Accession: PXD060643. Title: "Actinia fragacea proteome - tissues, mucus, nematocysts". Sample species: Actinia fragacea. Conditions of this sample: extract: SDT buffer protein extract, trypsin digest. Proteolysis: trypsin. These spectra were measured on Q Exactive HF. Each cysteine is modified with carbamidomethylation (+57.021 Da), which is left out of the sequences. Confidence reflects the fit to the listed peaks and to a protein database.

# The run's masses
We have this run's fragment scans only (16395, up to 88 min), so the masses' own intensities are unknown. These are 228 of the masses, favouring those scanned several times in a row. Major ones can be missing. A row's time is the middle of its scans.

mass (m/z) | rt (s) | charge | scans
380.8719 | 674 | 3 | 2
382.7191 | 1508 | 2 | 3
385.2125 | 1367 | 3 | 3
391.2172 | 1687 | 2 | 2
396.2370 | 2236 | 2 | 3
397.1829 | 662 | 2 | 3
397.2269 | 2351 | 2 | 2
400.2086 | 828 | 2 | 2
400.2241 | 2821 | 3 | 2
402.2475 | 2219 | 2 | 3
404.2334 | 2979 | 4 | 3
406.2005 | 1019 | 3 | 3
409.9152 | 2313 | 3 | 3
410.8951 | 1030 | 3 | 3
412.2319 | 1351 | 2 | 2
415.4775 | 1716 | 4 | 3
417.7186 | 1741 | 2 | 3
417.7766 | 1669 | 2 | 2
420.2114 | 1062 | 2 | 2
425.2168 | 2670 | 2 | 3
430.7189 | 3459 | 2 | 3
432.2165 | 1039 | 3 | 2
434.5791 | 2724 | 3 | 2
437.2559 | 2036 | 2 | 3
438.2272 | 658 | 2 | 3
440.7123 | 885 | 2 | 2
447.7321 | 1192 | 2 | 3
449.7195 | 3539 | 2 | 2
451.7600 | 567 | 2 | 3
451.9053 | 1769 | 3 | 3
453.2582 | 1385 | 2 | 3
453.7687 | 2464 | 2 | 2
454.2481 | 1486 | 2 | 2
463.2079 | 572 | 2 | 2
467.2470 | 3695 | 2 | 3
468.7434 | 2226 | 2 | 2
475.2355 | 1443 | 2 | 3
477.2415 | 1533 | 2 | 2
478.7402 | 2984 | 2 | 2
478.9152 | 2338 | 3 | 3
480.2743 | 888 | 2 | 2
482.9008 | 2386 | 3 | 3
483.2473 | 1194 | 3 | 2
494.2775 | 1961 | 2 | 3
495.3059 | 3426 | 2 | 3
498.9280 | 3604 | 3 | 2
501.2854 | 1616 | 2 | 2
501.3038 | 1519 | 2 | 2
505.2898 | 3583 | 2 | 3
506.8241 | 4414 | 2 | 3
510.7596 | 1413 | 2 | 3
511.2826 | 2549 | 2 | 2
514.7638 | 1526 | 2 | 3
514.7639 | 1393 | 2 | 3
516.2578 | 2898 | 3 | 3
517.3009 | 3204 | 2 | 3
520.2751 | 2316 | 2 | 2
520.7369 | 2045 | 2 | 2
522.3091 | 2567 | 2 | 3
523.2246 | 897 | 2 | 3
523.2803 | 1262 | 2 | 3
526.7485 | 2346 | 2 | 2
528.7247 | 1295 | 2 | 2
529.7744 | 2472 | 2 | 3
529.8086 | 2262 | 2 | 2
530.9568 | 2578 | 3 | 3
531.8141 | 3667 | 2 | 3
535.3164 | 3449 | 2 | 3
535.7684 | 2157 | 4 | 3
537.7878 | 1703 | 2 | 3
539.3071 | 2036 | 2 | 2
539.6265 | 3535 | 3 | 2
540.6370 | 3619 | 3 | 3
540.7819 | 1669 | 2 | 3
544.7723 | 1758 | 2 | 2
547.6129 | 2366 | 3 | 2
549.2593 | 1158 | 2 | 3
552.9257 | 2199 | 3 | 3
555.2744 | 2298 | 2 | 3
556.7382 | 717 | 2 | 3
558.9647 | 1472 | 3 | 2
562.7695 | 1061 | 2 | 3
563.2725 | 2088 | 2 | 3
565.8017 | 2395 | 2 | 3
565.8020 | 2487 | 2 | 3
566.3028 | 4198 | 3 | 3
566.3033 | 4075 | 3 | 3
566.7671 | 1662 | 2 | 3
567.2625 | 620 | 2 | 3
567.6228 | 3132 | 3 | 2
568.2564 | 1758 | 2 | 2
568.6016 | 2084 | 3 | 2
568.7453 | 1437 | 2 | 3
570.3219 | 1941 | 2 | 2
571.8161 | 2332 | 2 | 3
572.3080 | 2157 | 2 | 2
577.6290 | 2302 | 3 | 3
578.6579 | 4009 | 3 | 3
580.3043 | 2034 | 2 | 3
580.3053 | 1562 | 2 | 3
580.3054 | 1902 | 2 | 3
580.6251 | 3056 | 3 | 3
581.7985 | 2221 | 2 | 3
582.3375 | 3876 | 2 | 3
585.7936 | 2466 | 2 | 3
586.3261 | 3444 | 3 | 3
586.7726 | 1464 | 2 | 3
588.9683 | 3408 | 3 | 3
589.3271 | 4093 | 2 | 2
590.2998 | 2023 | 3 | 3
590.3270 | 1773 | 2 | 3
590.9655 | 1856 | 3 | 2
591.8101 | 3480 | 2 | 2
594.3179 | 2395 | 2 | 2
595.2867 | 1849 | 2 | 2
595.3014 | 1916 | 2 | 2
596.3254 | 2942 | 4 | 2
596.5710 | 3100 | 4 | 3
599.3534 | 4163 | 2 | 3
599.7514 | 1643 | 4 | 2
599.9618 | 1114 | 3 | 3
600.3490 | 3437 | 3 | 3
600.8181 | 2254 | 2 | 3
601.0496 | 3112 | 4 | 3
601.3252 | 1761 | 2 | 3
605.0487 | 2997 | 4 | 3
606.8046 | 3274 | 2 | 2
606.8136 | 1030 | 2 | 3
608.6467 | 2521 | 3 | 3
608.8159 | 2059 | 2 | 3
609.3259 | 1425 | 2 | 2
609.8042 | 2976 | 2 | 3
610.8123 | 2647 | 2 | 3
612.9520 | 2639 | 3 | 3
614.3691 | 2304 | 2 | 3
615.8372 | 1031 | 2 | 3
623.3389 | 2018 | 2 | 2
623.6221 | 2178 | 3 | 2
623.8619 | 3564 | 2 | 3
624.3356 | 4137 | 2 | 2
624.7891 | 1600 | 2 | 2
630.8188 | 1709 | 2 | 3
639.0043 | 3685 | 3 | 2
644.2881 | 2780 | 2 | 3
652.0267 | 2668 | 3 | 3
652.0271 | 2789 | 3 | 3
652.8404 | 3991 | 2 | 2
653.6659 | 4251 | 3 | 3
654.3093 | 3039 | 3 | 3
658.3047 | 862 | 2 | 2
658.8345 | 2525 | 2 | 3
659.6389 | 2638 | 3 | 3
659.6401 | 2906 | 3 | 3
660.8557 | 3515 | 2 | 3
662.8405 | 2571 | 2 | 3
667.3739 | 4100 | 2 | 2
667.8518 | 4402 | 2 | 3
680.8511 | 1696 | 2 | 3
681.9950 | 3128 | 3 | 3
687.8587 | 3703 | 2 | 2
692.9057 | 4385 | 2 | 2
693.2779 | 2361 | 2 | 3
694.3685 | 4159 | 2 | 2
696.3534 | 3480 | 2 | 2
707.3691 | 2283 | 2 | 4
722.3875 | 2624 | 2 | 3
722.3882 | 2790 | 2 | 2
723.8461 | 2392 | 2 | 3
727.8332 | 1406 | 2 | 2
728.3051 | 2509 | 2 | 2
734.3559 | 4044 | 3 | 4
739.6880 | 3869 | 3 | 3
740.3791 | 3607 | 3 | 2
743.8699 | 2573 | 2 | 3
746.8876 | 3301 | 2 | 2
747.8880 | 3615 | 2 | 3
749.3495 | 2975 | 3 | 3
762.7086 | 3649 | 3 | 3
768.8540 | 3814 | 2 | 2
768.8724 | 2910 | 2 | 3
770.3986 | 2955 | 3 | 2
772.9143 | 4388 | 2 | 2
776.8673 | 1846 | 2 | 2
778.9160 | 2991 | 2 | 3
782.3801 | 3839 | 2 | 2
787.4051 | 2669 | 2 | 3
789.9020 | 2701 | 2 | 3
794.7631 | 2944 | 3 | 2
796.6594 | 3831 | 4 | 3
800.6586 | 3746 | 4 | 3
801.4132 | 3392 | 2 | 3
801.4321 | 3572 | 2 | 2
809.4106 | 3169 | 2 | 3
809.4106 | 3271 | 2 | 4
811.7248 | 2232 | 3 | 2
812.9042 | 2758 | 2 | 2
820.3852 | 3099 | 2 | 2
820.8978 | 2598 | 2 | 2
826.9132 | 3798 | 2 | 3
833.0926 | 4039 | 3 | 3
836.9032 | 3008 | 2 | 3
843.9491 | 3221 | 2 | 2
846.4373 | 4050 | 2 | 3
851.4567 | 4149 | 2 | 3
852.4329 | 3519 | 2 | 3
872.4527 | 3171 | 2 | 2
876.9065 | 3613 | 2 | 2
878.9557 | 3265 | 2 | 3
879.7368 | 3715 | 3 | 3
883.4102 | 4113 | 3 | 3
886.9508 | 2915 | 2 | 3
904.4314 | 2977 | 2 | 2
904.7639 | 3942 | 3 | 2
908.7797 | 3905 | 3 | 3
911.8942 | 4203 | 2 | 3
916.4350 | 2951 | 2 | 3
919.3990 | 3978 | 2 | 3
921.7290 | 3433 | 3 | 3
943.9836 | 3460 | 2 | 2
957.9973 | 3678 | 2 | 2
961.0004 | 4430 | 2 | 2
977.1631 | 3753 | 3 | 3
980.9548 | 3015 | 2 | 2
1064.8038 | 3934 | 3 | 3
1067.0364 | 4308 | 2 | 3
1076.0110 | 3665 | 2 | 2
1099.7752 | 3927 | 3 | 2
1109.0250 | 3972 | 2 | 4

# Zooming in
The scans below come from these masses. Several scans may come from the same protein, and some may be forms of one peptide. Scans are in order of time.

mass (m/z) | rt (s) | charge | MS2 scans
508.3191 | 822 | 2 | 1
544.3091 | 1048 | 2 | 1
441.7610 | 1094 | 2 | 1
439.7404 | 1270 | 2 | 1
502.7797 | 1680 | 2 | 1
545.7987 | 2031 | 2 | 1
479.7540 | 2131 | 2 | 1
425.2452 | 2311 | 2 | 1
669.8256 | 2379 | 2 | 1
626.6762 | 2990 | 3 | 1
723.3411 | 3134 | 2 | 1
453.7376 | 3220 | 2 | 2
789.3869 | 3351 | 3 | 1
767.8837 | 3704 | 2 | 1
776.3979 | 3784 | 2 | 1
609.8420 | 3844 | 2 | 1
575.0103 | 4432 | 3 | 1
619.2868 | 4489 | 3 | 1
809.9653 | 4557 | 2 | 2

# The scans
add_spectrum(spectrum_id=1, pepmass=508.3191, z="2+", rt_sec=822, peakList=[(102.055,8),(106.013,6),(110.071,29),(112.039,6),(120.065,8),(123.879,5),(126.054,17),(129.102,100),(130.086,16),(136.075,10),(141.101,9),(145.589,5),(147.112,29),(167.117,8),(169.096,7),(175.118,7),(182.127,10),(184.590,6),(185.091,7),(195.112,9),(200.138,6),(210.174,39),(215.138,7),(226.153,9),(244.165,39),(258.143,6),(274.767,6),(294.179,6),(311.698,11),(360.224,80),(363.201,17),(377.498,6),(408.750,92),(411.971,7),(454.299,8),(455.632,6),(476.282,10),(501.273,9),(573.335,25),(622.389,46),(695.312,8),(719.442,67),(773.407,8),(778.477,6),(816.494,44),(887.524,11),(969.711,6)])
Sequence: KAPPPAPLPK
Est. probability: 99%
Next best: none
Peak assignments:
129.102: y1-H2O
130.086: y1-NH3
141.101: internal AP-CO
147.112: y1
167.117: internal PP-CO
169.096: internal AP
182.127: b2-H2O
195.112: internal PP
200.138: b2
226.153: y2-H2O
244.165: y2
311.698: y6^2+
360.224: y7^2+
363.201: internal APPP
408.750: y8^2+
454.299: y4
476.282: internal PPAPL
573.335: internal PPPAPL
622.389: y6
719.442: y7
816.494: y8
887.524: y9

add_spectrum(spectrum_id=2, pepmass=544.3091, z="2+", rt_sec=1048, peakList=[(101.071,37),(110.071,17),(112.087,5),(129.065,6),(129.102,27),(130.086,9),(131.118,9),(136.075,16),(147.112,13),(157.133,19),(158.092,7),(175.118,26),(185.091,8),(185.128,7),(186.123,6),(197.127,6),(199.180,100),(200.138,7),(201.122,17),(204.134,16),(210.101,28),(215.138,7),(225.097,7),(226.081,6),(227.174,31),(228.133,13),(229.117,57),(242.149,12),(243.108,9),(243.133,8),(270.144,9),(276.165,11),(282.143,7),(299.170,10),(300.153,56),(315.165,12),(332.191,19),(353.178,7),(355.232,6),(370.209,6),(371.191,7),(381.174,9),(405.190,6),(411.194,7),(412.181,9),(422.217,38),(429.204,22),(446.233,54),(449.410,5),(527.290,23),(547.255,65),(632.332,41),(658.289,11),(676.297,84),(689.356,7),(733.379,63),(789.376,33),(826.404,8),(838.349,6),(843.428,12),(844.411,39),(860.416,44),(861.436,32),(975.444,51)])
Sequence: LLQTSVNQGK
Est. probability: 99%
Next best: none
Peak assignments:
101.071: Imm-Q
129.102: y1-H2O
130.086: y1-NH3
147.112: y1
186.123: y2-H2O
199.180: a2
204.134: y2
227.174: b2
315.165: y3-NH3
332.191: y3
355.232: b3
422.217: y8-H2O^2+
429.204: y4-NH3
446.233: y4
632.332: y6
733.379: y7
843.428: y8-H2O
844.411: y8-NH3
861.436: y8

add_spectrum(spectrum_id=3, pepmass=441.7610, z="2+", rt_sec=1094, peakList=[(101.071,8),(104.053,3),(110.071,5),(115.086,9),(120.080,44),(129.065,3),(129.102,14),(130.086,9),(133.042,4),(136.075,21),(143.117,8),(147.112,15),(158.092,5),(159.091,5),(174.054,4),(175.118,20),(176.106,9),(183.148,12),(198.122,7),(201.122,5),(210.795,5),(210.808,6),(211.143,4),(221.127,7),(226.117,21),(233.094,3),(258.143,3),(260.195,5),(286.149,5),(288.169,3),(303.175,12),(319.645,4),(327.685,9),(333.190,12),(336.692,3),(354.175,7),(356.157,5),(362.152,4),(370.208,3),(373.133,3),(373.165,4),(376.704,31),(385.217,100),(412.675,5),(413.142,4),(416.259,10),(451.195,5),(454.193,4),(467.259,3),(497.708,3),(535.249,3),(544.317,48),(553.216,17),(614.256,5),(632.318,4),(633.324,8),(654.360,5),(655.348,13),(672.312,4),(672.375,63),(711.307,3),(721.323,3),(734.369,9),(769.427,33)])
Sequence: LPQQLQR
Est. probability: 99%
Next best: none
Peak assignments:
101.071: Imm-Q
158.092: y1-NH3
175.118: y1
183.148: a2
198.122: internal PQ-CO
211.143: b2
226.117: internal PQ
286.149: y2-NH3
303.175: y2
336.692: y5^2+
354.175: internal PQQ
370.208: internal QQL
376.704: y6-NH3^2+
385.217: y6^2+
416.259: y3
467.259: b4
544.317: y4
655.348: y5-NH3
672.375: y5
769.427: y6

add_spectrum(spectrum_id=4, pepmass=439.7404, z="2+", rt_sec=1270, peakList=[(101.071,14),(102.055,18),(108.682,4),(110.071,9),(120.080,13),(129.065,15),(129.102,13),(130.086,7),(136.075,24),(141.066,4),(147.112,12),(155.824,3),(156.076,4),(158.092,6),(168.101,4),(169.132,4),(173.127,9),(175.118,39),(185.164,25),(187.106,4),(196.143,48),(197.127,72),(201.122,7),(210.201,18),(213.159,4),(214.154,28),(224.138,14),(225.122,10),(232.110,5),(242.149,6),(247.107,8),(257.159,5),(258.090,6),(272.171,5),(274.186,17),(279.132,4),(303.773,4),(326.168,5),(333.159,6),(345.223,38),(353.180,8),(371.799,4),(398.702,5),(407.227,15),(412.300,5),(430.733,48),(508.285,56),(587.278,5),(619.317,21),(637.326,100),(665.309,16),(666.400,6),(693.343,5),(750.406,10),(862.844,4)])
Sequence: QIEYAVR
Est. probability: 99%
Next best: none
Peak assignments:
101.071: a1
102.055: Imm-E
136.075: Imm-Y
158.092: y1-NH3
175.118: y1
214.154: a2
224.138: b2-H2O
225.122: b2-NH3
242.149: b2
257.159: y2-NH3
274.186: y2
345.223: y3
353.180: b3-H2O
430.733: prec-H2O^2+
508.285: y4
587.278: b5-H2O
619.317: y5-H2O
637.326: y5
750.406: y6

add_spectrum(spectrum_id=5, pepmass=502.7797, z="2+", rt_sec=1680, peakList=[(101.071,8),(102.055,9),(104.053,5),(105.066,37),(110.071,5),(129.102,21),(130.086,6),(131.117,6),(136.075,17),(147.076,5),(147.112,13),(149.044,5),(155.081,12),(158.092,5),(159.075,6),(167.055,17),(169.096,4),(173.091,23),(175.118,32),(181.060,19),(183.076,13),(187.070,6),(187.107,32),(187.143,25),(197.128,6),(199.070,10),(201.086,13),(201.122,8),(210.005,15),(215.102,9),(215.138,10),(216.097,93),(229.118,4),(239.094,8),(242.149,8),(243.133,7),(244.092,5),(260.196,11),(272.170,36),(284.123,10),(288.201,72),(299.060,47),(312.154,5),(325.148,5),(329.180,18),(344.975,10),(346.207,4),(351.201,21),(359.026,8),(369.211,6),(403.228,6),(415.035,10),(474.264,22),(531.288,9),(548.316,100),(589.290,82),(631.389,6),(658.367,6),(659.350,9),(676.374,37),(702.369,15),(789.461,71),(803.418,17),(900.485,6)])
Sequence: SQLQPLYR
Est. probability: 98%
Next best: none
Peak assignments:
101.071: Imm-Q
136.075: Imm-Y
158.092: y1-NH3
175.118: y1
199.070: b2-NH3
216.097: b2
312.154: b3-NH3
329.180: b3
531.288: y4-NH3
548.316: y4
659.350: y5-NH3
676.374: y5
789.461: y6
900.485: y7-NH3

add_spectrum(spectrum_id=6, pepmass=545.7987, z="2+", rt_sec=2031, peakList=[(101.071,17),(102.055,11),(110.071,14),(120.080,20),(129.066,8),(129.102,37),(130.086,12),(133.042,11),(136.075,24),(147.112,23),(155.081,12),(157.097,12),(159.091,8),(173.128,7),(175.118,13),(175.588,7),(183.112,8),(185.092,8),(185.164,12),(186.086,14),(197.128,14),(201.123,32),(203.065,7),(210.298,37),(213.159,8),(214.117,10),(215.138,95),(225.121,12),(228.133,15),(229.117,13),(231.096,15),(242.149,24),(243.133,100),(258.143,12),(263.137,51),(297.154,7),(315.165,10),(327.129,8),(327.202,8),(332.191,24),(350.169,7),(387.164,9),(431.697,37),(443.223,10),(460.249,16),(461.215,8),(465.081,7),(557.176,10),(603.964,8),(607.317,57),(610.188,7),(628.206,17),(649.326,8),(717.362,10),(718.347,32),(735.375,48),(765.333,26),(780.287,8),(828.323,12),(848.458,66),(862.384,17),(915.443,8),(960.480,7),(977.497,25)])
Sequence: LEIQFQGQK
Est. probability: 99%
Next best: none
Peak assignments:
101.071: Imm-Q
102.055: Imm-E
120.080: Imm-F
129.102: y1-H2O
130.086: y1-NH3
147.112: y1
186.086: internal QG
215.138: a2
225.121: b2-H2O
242.149: internal IQ
243.133: b2
258.143: y2-NH3
315.165: y3-NH3
332.191: y3
443.223: y4-NH3
460.249: y4
461.215: internal QFQG
607.317: y5
718.347: y6-NH3
735.375: y6
848.458: y7
960.480: y8-NH3
977.497: y8

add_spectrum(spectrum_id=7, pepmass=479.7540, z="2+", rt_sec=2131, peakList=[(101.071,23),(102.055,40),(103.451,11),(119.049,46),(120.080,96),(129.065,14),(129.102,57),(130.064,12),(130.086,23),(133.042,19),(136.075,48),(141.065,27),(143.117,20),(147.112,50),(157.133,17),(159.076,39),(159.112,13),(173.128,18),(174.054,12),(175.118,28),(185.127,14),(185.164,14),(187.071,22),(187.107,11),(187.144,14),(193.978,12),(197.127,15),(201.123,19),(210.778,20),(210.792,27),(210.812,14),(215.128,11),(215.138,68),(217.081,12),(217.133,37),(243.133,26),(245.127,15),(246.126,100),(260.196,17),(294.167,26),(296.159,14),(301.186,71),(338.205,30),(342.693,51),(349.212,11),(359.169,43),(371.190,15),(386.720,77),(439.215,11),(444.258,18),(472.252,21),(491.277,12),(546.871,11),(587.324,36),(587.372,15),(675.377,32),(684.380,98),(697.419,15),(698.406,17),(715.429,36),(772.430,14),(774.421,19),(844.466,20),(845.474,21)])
Sequence: GEPFNIPGK
Est. probability: 95%
Next best: none
Peak assignments:
102.055: Imm-E
120.080: Imm-F
129.102: y1-H2O
130.086: y1-NH3
147.112: y1
159.076: a2
187.071: b2
187.107: y2-NH3
301.186: y3
359.169: internal PFN
386.720: y7^2+
472.252: internal PFNI
675.377: y6
772.430: y7

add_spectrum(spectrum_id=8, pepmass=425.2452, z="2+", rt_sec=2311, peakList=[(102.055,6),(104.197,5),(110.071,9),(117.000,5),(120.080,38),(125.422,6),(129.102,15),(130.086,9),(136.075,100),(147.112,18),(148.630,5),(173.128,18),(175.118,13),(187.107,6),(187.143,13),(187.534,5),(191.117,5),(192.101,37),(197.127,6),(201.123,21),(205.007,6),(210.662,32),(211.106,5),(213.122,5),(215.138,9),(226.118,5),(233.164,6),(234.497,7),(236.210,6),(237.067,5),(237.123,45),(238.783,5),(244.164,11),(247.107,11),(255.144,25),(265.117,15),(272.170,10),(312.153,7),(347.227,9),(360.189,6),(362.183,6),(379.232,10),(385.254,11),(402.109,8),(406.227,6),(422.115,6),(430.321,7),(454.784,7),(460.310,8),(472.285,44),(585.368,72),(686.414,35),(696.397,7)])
Sequence: YTLSIPR
Est. probability: 99%
Next best: none
Peak assignments:
136.075: Imm-Y
173.128: internal LS-CO
175.118: y1
187.143: internal TL-CO
197.127: internal TL-H2O
201.123: internal LS
215.138: internal TL
237.123: a2
247.107: b2-H2O
255.144: y2-NH3
265.117: b2
272.170: y2
360.189: b3-H2O
385.254: y3
472.285: y4
585.368: y5
686.414: y6

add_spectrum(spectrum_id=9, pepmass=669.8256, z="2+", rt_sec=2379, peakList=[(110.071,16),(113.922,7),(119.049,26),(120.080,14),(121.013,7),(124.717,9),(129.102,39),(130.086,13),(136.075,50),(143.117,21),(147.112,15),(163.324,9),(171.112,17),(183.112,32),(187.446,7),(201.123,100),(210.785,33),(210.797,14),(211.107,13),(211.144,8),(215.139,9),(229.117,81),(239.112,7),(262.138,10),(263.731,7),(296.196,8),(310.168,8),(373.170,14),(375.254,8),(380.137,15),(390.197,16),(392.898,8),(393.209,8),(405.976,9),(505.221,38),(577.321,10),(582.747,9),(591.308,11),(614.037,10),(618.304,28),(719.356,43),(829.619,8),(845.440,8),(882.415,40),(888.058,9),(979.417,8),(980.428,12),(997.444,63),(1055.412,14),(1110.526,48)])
Sequence: EVIDYTLDQDK
Est. probability: 99%
Next best: none
Peak assignments:
129.102: y1-H2O
130.086: y1-NH3
136.075: Imm-Y
147.112: y1
201.123: a2
211.107: b2-H2O
215.139: internal TL
229.117: b2
262.138: y2
373.170: y3-NH3
390.197: y3
505.221: y4
618.304: y5
719.356: y6
882.415: y7
997.444: y8
1110.526: y9

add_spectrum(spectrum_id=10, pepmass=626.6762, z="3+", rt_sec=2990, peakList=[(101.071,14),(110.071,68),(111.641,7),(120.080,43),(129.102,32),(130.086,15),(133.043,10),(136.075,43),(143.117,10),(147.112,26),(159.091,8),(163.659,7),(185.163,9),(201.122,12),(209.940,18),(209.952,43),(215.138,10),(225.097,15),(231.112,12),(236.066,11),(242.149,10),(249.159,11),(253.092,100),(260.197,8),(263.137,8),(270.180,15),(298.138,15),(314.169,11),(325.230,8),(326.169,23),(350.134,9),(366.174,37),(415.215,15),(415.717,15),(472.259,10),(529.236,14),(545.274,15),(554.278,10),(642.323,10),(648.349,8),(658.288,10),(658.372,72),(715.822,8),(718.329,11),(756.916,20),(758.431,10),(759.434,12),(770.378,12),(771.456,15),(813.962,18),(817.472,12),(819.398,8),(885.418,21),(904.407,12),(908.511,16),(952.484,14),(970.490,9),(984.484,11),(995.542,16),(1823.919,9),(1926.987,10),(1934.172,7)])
Sequence: DHIYLQLSHLPAETLK
Est. probability: 99%
Next best: none
Peak assignments:
101.071: Imm-Q
110.071: Imm-H
129.102: y1-H2O
130.086: y1-NH3
136.075: Imm-Y
147.112: y1
201.122: internal LS
215.138: internal TL
225.097: a2
242.149: internal LQ
253.092: b2
260.197: y2
298.138: internal PAE
366.174: b3
415.215: internal AETL
529.236: b4
545.274: b9-H2O^2+
554.278: b9^2+
642.323: b5
658.372: y6
756.916: y13^2+
770.378: b6
771.456: y7
908.511: y8
952.484: b8-H2O
970.490: b8
995.542: y9

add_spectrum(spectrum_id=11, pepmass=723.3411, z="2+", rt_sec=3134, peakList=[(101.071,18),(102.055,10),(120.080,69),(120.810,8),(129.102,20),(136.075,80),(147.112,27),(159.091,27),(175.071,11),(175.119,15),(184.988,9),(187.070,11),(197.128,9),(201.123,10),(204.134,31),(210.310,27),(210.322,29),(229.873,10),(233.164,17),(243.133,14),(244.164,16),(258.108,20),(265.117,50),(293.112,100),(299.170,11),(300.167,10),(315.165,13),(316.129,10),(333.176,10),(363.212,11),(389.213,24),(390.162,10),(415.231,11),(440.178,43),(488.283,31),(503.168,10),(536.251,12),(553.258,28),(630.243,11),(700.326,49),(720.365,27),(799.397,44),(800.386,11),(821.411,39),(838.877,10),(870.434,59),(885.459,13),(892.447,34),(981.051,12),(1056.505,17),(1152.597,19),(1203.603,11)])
Sequence: SSTNWAVFGYEGK
Est. probability: 99%
Next best: none
Peak assignments:
102.055: Imm-E
120.080: Imm-F
129.102: y1-H2O
136.075: Imm-Y
147.112: y1
159.091: Imm-W
175.071: b2
187.070: internal EG
204.134: y2
258.108: b3-H2O
265.117: internal YE-CO
293.112: internal YE
315.165: y3-H2O
333.176: y3
390.162: b4
553.258: y5
630.243: b6-NH3
700.326: y6
799.397: y7
870.434: y8
1056.505: y9

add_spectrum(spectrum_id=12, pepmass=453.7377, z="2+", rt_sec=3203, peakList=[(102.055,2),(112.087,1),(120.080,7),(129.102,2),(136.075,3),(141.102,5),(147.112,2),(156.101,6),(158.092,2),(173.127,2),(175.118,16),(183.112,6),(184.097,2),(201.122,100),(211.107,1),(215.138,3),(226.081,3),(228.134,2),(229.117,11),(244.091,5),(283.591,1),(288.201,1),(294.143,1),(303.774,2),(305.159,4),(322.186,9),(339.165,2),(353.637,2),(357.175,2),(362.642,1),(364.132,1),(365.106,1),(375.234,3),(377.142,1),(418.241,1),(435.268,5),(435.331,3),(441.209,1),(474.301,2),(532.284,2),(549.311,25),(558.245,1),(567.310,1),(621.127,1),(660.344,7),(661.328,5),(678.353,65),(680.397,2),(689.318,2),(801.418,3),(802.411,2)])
Sequence: DIENLFR
Est. probability: 99%
Next best: none
Peak assignments:
102.055: Imm-E
112.087: Imm-R-NH3
120.080: Imm-F
158.092: y1-NH3
175.118: y1
201.122: a2
211.107: b2-H2O
226.081: internal EN-H2O
228.134: internal NL
229.117: b2
244.091: internal EN
305.159: y2-NH3
322.186: y2
339.165: internal IEN-H2O
357.175: internal IEN
418.241: y3-NH3
435.268: y3
532.284: y4-NH3
549.311: y4
660.344: y5-H2O
661.328: y5-NH3
678.353: y5

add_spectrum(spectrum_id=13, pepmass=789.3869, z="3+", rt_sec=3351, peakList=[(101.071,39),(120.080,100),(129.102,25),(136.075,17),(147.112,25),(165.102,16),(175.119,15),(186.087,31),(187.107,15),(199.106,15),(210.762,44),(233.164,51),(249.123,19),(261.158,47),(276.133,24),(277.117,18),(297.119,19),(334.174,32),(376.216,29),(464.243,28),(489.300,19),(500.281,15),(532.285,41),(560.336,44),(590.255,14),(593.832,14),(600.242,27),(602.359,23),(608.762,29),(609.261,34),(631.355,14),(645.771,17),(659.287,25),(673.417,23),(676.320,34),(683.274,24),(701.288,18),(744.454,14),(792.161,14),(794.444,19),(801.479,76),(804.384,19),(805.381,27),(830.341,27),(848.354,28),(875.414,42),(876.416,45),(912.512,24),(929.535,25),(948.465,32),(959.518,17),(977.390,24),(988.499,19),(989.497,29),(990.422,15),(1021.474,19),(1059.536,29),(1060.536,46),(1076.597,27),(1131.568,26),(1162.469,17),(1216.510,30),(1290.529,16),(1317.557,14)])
Sequence: DHSM(+15.99)LTFEGQQFQGAIAITQK
Est. probability: 99%
Next best: none
Peak assignments:
101.071: Imm-Q
120.080: Imm-F
129.102: y1-H2O
147.112: y1
376.216: y3
489.300: y4
560.336: y5
593.832: y11-H2O^2+
600.242: b5
645.771: b11^2+
673.417: y6
683.274: b6-H2O
701.288: b6
744.454: y7
801.479: y8
830.341: b7-H2O
848.354: b7
912.512: y9-NH3
929.535: y9
977.390: b8
1076.597: y10
1162.469: b10
1290.529: b11

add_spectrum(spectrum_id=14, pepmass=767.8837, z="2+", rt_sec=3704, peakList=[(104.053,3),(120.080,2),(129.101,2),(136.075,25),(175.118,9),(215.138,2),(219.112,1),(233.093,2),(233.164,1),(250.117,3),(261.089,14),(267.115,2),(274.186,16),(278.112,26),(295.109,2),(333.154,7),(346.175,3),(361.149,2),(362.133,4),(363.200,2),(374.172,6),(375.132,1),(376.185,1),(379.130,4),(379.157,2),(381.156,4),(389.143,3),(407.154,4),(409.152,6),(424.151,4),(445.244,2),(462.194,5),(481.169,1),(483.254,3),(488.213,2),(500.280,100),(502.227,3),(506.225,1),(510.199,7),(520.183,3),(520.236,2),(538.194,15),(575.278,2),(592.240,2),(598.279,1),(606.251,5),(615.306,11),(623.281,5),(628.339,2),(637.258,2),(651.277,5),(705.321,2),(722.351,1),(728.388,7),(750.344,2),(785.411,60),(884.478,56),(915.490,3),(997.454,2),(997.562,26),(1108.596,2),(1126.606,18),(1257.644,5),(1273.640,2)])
Sequence: no confident match

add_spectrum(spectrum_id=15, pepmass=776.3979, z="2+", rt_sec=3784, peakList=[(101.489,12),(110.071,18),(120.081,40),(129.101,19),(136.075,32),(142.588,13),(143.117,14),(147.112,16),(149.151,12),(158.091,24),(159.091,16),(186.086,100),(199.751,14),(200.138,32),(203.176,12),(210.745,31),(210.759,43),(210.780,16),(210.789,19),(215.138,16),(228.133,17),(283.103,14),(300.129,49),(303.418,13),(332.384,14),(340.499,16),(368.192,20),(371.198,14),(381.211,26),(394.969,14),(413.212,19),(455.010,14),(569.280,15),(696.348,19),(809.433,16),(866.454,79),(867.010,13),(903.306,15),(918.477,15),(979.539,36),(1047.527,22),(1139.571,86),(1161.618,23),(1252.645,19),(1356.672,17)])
Sequence: NANICLGLSDISFK
Est. probability: 99%
Next best: none
Peak assignments:
120.081: Imm-F
129.101: y1-H2O
147.112: y1
158.091: a2
186.086: b2
200.138: internal NI-CO
228.133: internal NI
283.103: b3-NH3
300.129: b3
381.211: y3
413.212: b4
696.348: y6
809.433: y7
866.454: y8
979.539: y9
1139.571: y10
1252.645: y11

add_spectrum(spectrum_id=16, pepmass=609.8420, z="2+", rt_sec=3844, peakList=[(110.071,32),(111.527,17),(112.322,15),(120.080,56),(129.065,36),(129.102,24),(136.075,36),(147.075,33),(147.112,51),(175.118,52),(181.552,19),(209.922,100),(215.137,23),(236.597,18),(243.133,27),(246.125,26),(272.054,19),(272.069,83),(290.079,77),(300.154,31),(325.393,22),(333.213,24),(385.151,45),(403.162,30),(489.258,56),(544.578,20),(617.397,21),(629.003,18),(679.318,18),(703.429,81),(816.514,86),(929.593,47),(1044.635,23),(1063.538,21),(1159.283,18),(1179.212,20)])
Sequence: ECILSGLLSVK
Est. probability: 99%
Next best: none
Peak assignments:
129.102: y1-H2O
147.112: y1
272.069: b2-H2O
290.079: b2
333.213: y3
385.151: b3-H2O
403.162: b3
703.429: y7
816.514: y8
929.593: y9

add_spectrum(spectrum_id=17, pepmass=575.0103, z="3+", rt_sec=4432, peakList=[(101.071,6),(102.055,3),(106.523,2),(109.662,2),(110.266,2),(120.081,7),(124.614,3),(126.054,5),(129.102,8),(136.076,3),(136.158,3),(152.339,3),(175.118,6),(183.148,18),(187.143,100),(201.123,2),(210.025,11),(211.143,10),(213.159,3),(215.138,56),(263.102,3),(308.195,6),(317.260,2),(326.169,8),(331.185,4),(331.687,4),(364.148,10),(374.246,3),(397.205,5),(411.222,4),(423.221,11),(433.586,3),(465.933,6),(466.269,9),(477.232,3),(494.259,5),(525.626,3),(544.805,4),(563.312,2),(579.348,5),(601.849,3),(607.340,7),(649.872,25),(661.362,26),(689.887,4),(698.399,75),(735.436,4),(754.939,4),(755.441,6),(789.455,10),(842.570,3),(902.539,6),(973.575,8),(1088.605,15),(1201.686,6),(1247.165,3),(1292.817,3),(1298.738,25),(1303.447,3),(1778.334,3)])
Sequence: TILPPIDALKPLFER
Est. probability: 99%
Next best: none
Peak assignments:
102.055: Imm-E
120.081: Imm-F
175.118: y1
183.148: internal LP-CO
187.143: a2
211.143: internal LP
215.138: b2
308.195: internal LPP
326.169: internal PID
331.185: y5^2+
397.205: internal PIDA
423.221: internal PPID
465.933: y12^3+
466.269: y12^3+ iso1
494.259: internal PPIDA
544.805: y9^2+
607.340: internal PPIDAL
649.872: y11^2+
661.362: y5
689.887: y12-NH3^2+
698.399: y12^2+
754.939: y13^2+
755.441: y13^2+ iso1
789.455: y6
902.539: y7
973.575: y8
1088.605: y9
1201.686: y10
1298.738: y11

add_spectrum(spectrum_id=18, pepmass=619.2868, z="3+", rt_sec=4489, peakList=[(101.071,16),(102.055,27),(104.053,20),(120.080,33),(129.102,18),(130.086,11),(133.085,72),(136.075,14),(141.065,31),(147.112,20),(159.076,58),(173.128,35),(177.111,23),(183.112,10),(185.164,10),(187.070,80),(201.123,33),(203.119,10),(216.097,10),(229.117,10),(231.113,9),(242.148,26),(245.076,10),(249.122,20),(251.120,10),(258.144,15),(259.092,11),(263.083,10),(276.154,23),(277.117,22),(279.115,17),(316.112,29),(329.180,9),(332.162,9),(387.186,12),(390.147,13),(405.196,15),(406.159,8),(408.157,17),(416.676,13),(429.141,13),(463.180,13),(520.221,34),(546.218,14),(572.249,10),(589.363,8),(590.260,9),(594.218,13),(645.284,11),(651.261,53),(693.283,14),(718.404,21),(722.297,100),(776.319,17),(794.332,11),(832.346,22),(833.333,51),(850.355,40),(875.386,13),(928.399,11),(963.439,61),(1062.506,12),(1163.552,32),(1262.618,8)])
Sequence: GEEFMVTVLQAMDEEK
Est. probability: 99%
Next best: none
Peak assignments:
101.071: Imm-Q
102.055: Imm-E
104.053: Imm-M
120.080: Imm-F
129.102: y1-H2O
130.086: y1-NH3
147.112: y1
159.076: a2
173.128: internal VT-CO
183.112: internal VT-H2O
187.070: b2
201.123: internal VT
203.119: internal MV-CO
231.113: internal MV
242.148: internal LQ
245.076: internal DE
249.122: internal EF-CO
251.120: internal FM-CO
258.144: y2-H2O
259.092: internal EE
276.154: y2
277.117: internal EF
279.115: internal FM
316.112: b3
332.162: internal MVT
387.186: y3-H2O
390.147: internal EFM-H2O
405.196: y3
406.159: internal EEF
408.157: internal EFM
416.676: y7-H2O^2+
463.180: b4
520.221: y4
594.218: b5
651.261: y5
693.283: b6
722.297: y6
776.319: b7-H2O
794.332: b7
832.346: y7-H2O
833.333: y7-NH3
850.355: y7
875.386: b8-H2O
963.439: y8
1062.506: y9
1163.552: y10
1262.618: y11

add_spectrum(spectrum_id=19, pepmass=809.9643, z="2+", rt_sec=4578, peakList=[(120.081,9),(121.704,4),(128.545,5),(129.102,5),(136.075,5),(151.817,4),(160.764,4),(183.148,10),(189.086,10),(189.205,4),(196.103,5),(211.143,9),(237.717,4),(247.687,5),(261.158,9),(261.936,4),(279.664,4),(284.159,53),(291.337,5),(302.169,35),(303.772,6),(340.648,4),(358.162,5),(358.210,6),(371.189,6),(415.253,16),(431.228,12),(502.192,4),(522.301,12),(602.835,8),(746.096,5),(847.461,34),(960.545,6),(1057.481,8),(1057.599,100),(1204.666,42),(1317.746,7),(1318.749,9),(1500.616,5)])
Sequence: STIIFPLPIDFISR
Est. probability: 99%
Next best: none
Peak assignments:
120.081: Imm-F
183.148: internal PL-CO
189.086: b2
211.143: internal PL
261.158: internal IF
284.159: b3-H2O
302.169: b3
358.210: y3-NH3
415.253: b4
522.301: y4
602.835: y10^2+
847.461: y7
960.545: y8
1057.599: y9
1204.666: y10
1317.746: y11
1318.749: y11 iso1

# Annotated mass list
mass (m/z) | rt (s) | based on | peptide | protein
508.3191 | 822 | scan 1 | KAPPPAPLPK | Drebrin-like protein B (A0A6P8I2N6)
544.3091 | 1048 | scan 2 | LLQTSVNQGK | alanine transaminase (A0A6P8ICA3)
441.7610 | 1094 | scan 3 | LPQQLQR | Mechanosensory protein 2-like (A0A6P8IU55)
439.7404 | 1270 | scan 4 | QIEYAVR | alanine transaminase (A0A6P8ICA3)
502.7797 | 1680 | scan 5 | SQLQPLYR | Nuclear transport factor 2 (A0A6P8IWP2)
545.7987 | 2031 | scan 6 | LEIQFQGQK | Uncharacterized protein LOC116293578 (A0A6P8HWC7)
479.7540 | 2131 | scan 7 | GEPFNIPGK | Aminoacyl tRNA synthase complex-interacting multifunctional protein 1-like (A0A6P8HMZ3)
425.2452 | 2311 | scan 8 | YTLSIPR | Uncharacterized protein LOC116293578 (A0A6P8HWC7)
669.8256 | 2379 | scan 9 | EVIDYTLDQDK | Succinate dehydrogenase [ubiquinone] flavoprotein subunit, mitochondrial (A0A6P8HUS3)
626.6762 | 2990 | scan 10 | DHIYLQLSHLPAETLK | Succinate dehydrogenase [ubiquinone] flavoprotein subunit, mitochondrial (A0A6P8HUS3)
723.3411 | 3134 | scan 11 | SSTNWAVFGYEGK | Drebrin-like protein B (A0A6P8I2N6)
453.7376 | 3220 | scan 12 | DIENLFR | Drebrin-like protein B (A0A6P8I2N6)
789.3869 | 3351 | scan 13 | DHSM(+15.99)LTFEGQQFQGAIAITQK | Nuclear transport factor 2 (A0A6P8IWP2)
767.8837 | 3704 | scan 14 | unknown | -
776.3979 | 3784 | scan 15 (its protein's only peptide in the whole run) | NANICLGLSDISFK | Uncharacterized protein LOC116302156 (A0A6P8IKF6) (rests on one peptide)
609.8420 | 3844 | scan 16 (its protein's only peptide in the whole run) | ECILSGLLSVK | Rab GDP dissociation inhibitor (A0A6P8IC16) (rests on one peptide)
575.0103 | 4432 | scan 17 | TILPPIDALKPLFER | alanine transaminase (A0A6P8ICA3)
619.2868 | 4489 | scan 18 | GEEFMVTVLQAMDEEK | Eukaryotic translation initiation factor 5A (A0A6P8HHL6)
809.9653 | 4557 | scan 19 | STIIFPLPIDFISR | Mechanosensory protein 2-like (A0A6P8IU55)

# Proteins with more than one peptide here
- Scans 1, 11 and 12: 3 peptides of Drebrin-like protein B (LOC116297894, A0A6P8I2N6, Actinia tenebrosa). These scans cover residues 24-36, 103-109 and 298-307 of its 594 residues.
- Scans 2, 4 and 17: 3 peptides of alanine transaminase (LOC116300404, A0A6P8ICA3, Actinia tenebrosa). These scans cover residues 51-57, 188-197 and 488-502 of its 515 residues.
- Scans 3 and 19: 2 peptides of Mechanosensory protein 2-like (LOC116304173, A0A6P8IU55, Actinia tenebrosa). These scans cover residues 194-200 and 260-273 of its 279 residues.
- Scans 5 and 13: 2 peptides of Nuclear transport factor 2 (LOC116304746, A0A6P8IWP2, Actinia tenebrosa). These scans cover residues 25-53 of its 127 residues.
- Scans 6 and 8: 2 peptides of Uncharacterized protein LOC116293578 (LOC116293578, A0A6P8HWC7, Actinia tenebrosa). These scans cover residues 357-363 and 1407-1415 of its 1623 residues.
- Scans 9 and 10: 2 peptides of Succinate dehydrogenase [ubiquinone] flavoprotein subunit, mitochondrial (LOC116293155, A0A6P8HUS3, Actinia tenebrosa). These scans cover residues 362-377 and 643-653 of its 664 residues.